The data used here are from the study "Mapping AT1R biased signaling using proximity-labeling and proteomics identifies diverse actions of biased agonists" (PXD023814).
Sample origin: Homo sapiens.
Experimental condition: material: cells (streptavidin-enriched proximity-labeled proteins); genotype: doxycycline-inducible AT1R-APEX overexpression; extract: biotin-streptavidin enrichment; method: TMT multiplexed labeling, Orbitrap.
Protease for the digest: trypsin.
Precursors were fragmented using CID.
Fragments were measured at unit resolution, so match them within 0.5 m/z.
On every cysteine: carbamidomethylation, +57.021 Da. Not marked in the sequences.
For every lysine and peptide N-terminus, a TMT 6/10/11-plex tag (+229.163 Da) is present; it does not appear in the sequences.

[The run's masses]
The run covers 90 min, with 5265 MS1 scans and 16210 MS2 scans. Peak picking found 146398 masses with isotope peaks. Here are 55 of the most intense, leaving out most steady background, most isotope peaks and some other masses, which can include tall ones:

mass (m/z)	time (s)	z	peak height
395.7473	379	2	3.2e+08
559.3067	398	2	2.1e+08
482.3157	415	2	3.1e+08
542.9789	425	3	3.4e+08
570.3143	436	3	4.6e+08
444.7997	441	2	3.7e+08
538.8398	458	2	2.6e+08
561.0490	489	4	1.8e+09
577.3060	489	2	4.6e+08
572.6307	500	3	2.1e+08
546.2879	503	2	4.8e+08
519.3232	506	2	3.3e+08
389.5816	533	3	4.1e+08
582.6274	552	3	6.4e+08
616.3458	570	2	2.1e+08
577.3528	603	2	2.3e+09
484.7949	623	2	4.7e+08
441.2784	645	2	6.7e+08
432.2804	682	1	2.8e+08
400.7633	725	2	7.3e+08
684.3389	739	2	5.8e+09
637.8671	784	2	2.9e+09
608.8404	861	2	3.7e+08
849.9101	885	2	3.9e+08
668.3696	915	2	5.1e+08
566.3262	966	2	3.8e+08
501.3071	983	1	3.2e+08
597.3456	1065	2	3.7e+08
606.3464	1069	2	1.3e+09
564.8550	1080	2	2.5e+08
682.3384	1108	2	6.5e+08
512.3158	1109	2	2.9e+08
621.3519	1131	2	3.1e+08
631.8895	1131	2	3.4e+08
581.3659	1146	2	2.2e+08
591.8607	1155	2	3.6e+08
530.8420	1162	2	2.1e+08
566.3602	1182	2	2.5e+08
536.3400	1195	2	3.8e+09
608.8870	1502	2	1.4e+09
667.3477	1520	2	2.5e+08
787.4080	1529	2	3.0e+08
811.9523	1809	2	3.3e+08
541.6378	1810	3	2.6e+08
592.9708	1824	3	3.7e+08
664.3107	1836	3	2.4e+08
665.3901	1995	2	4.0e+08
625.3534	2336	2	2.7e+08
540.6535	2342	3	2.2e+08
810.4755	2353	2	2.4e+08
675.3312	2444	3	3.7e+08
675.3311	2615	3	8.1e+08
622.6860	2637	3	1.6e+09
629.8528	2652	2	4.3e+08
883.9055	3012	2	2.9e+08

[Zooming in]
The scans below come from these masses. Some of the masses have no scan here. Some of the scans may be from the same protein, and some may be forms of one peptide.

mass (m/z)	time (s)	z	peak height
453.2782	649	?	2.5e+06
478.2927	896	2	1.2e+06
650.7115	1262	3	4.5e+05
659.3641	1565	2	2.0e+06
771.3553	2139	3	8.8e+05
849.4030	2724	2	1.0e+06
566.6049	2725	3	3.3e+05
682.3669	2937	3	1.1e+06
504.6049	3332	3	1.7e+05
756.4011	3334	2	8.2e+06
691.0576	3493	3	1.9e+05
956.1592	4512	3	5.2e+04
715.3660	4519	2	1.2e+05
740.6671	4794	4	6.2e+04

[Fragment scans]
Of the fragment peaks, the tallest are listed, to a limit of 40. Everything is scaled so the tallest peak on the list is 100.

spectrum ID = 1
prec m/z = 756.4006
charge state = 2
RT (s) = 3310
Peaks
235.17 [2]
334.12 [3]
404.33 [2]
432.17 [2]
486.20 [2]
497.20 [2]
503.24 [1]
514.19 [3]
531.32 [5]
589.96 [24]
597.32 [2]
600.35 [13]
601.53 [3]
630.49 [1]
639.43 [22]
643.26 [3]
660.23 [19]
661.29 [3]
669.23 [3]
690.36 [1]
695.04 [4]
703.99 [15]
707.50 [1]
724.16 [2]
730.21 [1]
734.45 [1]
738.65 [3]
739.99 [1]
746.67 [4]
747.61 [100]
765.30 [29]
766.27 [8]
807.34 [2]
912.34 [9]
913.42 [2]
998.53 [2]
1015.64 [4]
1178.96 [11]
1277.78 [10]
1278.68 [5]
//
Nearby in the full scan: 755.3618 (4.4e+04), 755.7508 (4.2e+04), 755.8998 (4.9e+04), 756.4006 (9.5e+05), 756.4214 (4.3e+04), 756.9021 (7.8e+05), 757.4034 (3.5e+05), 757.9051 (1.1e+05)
Marked peaks: 235.17 y2 +ES; 334.12 y3 +V; 497.20 y4 +Y; 765.30 y7 +PGN; 912.34 y8 +F; 600.35 b4; 1015.64 b8; 1277.78 b10 +YV; 601.53 b4 isotope; 766.27 y7 isotope; 913.42 y8 isotope; 1278.68 b10 isotope
Potential peptides:
#1 VTGLFPGNYVES 0.90
Protein: Abl interactor 1 (ABI1, Q8IZP0) (or a close relative)

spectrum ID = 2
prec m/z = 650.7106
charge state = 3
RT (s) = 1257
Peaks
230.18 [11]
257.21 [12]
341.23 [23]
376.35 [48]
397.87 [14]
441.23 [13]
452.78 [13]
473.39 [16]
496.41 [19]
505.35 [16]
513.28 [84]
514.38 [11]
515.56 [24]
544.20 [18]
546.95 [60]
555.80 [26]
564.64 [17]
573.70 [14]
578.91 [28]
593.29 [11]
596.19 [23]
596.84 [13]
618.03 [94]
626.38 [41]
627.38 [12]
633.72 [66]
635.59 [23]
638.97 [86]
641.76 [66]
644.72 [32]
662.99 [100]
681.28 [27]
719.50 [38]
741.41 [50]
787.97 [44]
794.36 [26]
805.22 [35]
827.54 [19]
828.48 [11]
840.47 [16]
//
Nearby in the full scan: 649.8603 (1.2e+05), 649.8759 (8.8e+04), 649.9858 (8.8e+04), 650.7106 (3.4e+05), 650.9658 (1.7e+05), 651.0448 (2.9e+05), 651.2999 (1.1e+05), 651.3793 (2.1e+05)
Marked peaks: 376.35 y1 +K; 513.28 y2 +H; 257.21 y2(2+); 626.38 y3 +I; 741.41 y4 +D; 840.47 y5 +V; 578.91 y8(2+) +SQT; 635.59 y9(2+) +I; 544.20 b3 +SIN; 681.28 b4 +H; 341.23 b4(2+); 794.36 b5 +I; 397.87 b5(2+); 441.23 b6(2+) +S; 505.35 b7(2+) +Q; 555.80 b8(2+) +T; 662.99 b10(2+) +VD; 719.50 b11(2+) +I; 787.97 b12(2+) +H; 546.95 b8-H2O(2+); 496.41 b7-H2O(2+) or y2-NH3; 644.72 precursor-H2O(3+); 514.38 y2 isotope; 627.38 y3 isotope
Potential peptides:
#1 SINHISQTVDIHK 0.99
Protein: Abl interactor 1 (ABI1, Q8IZP0) (or a close relative)

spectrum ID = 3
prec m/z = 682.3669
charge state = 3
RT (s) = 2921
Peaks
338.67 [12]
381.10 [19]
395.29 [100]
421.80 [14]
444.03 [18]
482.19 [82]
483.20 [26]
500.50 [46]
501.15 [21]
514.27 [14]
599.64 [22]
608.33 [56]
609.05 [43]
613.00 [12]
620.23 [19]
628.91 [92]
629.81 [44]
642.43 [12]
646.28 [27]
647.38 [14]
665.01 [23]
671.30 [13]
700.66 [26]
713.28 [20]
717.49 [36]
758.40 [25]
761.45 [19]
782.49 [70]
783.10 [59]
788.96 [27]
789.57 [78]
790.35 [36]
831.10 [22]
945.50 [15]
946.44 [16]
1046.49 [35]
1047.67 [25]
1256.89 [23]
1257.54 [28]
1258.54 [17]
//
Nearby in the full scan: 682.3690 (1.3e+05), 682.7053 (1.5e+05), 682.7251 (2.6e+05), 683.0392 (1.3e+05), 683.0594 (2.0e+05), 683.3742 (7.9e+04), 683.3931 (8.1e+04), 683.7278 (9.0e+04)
Marked peaks: 646.28 y5; 717.49 y6 +A; 945.50 y8 +DL; 1046.49 y9 +T; 628.91 y11(2+) +PI; 782.49 y14(2+) +PPI; 482.19 b2 +DH; 338.67 b4(2+) +PP; 789.57 b5 +I; 395.29 b5(2+); 444.03 b6(2+) +P; 500.50 b7(2+) +I; 608.33 b9(2+) +TD; 665.01 b10(2+) +L; 700.66 b11(2+) +A; 758.40 b12(2+) +D; 514.27 y4-NH3; 761.45 a5; 483.20 b2 isotope; 647.38 y5 isotope; 1047.67 y9 isotope
Potential peptides:
#1 DHPPIPITDLADNIER 0.99
Protein: Receptor-type tyrosine-protein phosphatase F (PTPRF, P10586)

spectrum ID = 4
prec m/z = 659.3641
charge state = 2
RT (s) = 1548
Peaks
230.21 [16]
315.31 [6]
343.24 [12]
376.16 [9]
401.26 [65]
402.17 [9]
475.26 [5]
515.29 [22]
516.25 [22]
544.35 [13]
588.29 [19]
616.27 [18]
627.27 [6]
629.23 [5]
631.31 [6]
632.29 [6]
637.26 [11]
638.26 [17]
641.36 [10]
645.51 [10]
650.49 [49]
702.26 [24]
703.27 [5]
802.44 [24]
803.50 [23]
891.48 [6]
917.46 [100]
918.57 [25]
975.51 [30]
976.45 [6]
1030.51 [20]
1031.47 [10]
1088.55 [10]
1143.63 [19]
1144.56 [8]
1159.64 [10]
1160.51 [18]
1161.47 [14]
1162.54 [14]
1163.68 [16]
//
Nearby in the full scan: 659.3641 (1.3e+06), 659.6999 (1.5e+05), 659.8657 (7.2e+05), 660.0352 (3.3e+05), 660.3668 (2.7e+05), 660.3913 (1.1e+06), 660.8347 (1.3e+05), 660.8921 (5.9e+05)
Marked peaks: 401.26 y3 +LIR; 516.25 y4 +D; 702.26 y6 +GE; 975.51 y9 +GSE; 343.24 b1 +L; 616.27 b4 +GSE; 802.44 b6 +GE; 917.46 b7 +D; 1030.51 b8 +L; 1143.63 b9 +I; 627.27 y5-H2O; 315.31 a1; 588.29 a4; 650.49 precursor-H2O(2+); 402.17 y3 isotope; 703.27 y6 isotope; 976.45 y9 isotope; 1031.47 b8 isotope; 1144.56 b9 isotope
Potential peptides:
#1 LGSEGEDLIR 0.99
Protein: Neutral amino acid transporter A (SLC1A4, P43007)

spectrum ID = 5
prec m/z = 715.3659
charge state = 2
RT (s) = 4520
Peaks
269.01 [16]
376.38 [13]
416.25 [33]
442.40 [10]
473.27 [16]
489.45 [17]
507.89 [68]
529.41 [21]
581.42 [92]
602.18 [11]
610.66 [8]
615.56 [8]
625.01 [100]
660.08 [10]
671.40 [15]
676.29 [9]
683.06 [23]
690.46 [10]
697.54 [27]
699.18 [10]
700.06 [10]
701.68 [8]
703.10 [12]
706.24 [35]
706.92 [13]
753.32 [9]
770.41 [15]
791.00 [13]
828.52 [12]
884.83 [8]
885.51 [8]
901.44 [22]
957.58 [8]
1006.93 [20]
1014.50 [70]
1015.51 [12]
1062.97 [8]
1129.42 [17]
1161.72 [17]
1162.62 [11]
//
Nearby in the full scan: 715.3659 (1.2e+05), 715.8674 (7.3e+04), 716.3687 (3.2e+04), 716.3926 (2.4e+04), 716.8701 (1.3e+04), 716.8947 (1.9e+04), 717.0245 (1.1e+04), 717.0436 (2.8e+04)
Marked peaks: 269.01 y2 +SY; 416.25 y3 +F; 529.41 y4 +I; 660.08 y5 +M; 957.58 y8 +PLS; 473.27 b2 +DQ; 770.41 b5 +PLS; 901.44 b6 +M; 1014.50 b7 +I; 1161.72 b8 +F; 753.32 b5-NH3; 706.24 precursor-H2O(2+); 1015.51 b7 isotope; 1162.62 b8 isotope
Potential peptides:
#1 DQPLSMIFSY 0.99
Protein: Tyrosine-protein kinase transmembrane receptor ROR2 (ROR2, Q01974)

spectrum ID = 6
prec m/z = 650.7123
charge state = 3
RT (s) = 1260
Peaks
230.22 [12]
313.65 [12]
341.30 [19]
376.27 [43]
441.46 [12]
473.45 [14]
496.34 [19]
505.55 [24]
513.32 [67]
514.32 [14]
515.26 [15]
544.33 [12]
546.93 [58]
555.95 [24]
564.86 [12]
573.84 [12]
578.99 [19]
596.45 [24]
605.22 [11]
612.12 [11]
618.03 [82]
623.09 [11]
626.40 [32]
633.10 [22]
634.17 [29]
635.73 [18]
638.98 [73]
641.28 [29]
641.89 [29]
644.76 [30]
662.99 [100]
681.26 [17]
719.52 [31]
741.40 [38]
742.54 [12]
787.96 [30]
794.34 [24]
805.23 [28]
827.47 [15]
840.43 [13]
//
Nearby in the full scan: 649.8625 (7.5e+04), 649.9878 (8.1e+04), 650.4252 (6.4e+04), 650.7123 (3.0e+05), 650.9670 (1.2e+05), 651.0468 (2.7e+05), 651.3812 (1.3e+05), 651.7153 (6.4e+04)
The same precursor as scan 2 and at about the same time. The peaks in common include scan 2's b11(2+), b12(2+), y1, y2, y3, y4, y5 and y8(2+).
Marked peaks: 376.27 y1 +K; 513.32 y2 +H; 626.40 y3 +I; 313.65 y3(2+); 741.40 y4 +D; 840.43 y5 +V; 578.99 y8(2+) +SQT; 544.33 b3 +SIN; 681.26 b4 +H; 341.30 b4(2+); 794.34 b5 +I; 441.46 b6(2+) +S; 505.55 b7(2+) +Q; 555.95 b8(2+) +T; 605.22 b9(2+) +V; 662.99 b10(2+) +D; 719.52 b11(2+) +I; 787.96 b12(2+) +H; 546.93 b8-H2O(2+); 596.45 b9-H2O(2+); 496.34 b7-H2O(2+) or y2-NH3; 644.76 precursor-H2O(3+); 514.32 y2 isotope; 742.54 y4 isotope
Potential peptides:
#1 SINHISQTVDIHK 0.99
Protein: Abl interactor 1 (ABI1, Q8IZP0) (or a close relative)

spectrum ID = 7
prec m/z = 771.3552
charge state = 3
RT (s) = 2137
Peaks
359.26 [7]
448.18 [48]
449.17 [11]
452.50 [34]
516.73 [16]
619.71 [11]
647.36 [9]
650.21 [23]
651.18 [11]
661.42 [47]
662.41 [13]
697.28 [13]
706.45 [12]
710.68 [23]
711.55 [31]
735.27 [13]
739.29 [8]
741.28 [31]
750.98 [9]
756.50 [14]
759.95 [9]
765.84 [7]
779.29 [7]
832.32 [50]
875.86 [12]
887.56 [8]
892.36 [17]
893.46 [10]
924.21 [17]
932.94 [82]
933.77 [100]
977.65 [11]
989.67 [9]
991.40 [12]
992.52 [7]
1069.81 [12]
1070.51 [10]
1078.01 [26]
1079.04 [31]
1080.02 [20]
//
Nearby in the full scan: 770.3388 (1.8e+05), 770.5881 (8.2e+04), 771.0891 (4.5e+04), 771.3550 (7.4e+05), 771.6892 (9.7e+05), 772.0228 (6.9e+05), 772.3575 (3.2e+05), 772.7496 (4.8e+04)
Marked peaks: 448.18 y3 +LCR; 650.21 y5 +SD; 779.29 y6 +E; 892.36 y7 +L; 991.40 y8 +V; 977.65 y15(2+); 359.26 b1 +E; 452.50 b5(2+); 516.73 b6(2+) +E; 661.42 b8(2+) +CE; 710.68 b9(2+) +V; 832.32 b11(2+) +LE; 875.86 b12(2+) +S; 932.94 b13(2+) +D; 989.67 b14(2+) +L; 1069.81 b15(2+) +C; 449.17 y3 isotope; 651.18 y5 isotope; 893.46 y7 isotope; 992.52 y8 isotope
Potential peptides:
#1 ELCRDECEVLESDLCR 0.99
Protein: Tyrosine-protein kinase transmembrane receptor ROR2 (ROR2, Q01974)

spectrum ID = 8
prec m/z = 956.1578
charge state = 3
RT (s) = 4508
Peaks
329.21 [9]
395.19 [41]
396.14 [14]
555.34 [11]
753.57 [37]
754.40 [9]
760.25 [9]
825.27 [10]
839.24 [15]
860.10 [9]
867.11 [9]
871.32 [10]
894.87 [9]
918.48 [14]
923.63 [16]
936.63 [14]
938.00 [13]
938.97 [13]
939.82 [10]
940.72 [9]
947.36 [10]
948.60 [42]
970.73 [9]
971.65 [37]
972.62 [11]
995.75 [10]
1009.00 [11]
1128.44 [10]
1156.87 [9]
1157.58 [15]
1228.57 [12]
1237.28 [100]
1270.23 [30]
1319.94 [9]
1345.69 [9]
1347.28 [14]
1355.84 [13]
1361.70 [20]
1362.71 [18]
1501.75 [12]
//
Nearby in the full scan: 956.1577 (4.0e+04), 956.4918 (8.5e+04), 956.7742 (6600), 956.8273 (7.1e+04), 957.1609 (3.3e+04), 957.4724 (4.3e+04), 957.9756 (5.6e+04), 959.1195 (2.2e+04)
Marked peaks: none
Potential peptides: unidentified

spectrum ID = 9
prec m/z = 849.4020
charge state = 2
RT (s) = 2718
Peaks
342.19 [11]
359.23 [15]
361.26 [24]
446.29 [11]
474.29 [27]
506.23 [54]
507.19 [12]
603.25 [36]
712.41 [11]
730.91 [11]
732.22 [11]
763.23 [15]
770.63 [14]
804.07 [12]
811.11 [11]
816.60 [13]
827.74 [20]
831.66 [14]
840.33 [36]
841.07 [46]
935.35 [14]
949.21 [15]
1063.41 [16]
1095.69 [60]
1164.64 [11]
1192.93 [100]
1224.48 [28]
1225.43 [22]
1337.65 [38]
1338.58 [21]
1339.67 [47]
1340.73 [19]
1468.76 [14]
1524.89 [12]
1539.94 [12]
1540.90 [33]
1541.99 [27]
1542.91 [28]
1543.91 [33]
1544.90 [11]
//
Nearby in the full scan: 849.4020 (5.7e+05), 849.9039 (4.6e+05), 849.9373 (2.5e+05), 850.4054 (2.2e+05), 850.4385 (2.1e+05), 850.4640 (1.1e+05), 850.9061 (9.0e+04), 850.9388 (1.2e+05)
Marked peaks: 359.23 y3 +PSR; 506.23 y4 +F; 935.35 y7 +WNE; 1095.69 y8 +C; 1224.48 y9 +E; 1337.65 y10 +I; 361.26 b1 +M; 474.29 b2 +I; 603.25 b3 +E; 763.23 b4 +C; 949.21 b5 +W; 1063.41 b6 +N; 1339.67 b8 +EF; 342.19 y3-NH3; 732.22 y6-NH3; 446.29 a2; 840.33 precursor-H2O(2+); 507.19 y4 isotope; 1225.43 y9 isotope; 1338.58 y10 isotope; 1340.73 b8 isotope
Potential peptides:
#1 MIECWNEFPSR 0.99
Protein: Tyrosine-protein kinase transmembrane receptor ROR2 (ROR2, Q01974)

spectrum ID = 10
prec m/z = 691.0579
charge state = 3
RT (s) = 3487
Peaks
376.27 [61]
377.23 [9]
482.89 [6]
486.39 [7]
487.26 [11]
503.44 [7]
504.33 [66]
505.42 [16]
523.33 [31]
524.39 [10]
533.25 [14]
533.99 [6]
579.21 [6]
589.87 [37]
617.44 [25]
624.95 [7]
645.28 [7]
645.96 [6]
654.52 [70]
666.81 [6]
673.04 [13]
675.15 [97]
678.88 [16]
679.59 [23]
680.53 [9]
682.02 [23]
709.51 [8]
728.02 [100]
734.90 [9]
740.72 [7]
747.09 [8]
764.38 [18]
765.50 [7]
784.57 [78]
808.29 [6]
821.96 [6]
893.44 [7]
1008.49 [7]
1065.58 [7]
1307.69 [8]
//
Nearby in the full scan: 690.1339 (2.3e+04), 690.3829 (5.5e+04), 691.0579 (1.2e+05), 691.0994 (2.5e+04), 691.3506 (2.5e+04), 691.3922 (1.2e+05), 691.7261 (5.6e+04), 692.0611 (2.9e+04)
Marked peaks: 376.27 y1 +K; 504.33 y2 +Q; 617.44 y3 +L; 764.38 y4 +F; 893.44 y5 +E; 747.09 y10(2+); 579.21 b3 +TTF; 1065.58 b7; 533.25 b7(2+); 589.87 b8(2+) +I; 1307.69 b9 +E; 654.52 b9(2+); 728.02 b10(2+) +F; 784.57 b11(2+) +L; 486.39 y2-H2O; 487.26 y2-NH3; 645.28 b9-H2O(2+); 377.23 y1 isotope; 505.42 y2 isotope; 765.50 y4 isotope
Potential peptides:
#1 TTFTQQEIEFLQK 0.90
Protein: Arf-GAP domain and FG repeat-containing protein 1 (AGFG1, P52594)

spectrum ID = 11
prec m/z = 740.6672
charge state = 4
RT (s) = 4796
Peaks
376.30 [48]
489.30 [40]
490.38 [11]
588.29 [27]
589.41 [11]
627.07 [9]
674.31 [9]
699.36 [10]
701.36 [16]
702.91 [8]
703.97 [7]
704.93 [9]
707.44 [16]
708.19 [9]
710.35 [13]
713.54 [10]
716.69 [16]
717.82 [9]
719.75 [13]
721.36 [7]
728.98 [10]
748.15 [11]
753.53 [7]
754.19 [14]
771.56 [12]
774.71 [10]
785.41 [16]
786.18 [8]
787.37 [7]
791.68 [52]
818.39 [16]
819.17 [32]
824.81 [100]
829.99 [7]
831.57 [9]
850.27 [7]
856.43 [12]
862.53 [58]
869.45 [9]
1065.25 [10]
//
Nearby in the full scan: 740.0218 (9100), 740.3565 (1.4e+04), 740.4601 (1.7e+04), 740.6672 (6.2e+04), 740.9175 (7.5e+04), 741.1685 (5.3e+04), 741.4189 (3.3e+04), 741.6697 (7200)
Marked peaks: 376.30 y1 +K; 489.30 y2 +L; 588.29 y3 +V; 701.36 y4 +L; 824.81 y12(2+); 869.45 b6; 707.44 b11(2+); 771.56 b12(2+) +Q; 819.17 b13-H2O(2+); 490.38 y2 isotope; 589.41 y3 isotope
Potential peptides:
#1 SPLQTIGEEQTQNPYTELLVLK 0.90
Protein: WD repeat-containing protein 41 (WDR41, Q9HAD4)

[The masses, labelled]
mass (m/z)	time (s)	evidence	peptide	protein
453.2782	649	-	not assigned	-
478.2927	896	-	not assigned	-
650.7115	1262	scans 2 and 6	SINHISQTVDIHK	ABI1 (or a close relative)
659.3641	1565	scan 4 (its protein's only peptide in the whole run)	LGSEGEDLIR	SLC1A4 (rests on one peptide)
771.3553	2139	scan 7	ELCRDECEVLESDLCR	ROR2
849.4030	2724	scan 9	MIECWNEFPSR	ROR2
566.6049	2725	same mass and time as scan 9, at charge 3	MIECWNEFPSR	ROR2
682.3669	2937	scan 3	DHPPIPITDLADNIER	PTPRF
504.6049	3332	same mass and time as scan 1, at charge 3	VTGLFPGNYVES	ABI1 (or a close relative)
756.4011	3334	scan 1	VTGLFPGNYVES	ABI1 (or a close relative)
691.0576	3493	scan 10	TTFTQQEIEFLQK	AGFG1
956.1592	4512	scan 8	not assigned	-
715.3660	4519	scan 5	DQPLSMIFSY	ROR2
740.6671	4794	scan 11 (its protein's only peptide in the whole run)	SPLQTIGEEQTQNPYTELLVLK	WDR41 (rests on one peptide)

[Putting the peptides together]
- Scans 1, 2 and 6: 2 peptides of Abl interactor 1 (ABI1, Q8IZP0). These scans cover residues 89-101 and 491-502 of its 508 residues. Each could also come from a close relative.
- Scans 5, 7 and 9: 3 peptides of Tyrosine-protein kinase transmembrane receptor ROR2 (ROR2, Q01974). These scans cover residues 250-265, 546-555 and 725-735 of its 943 residues.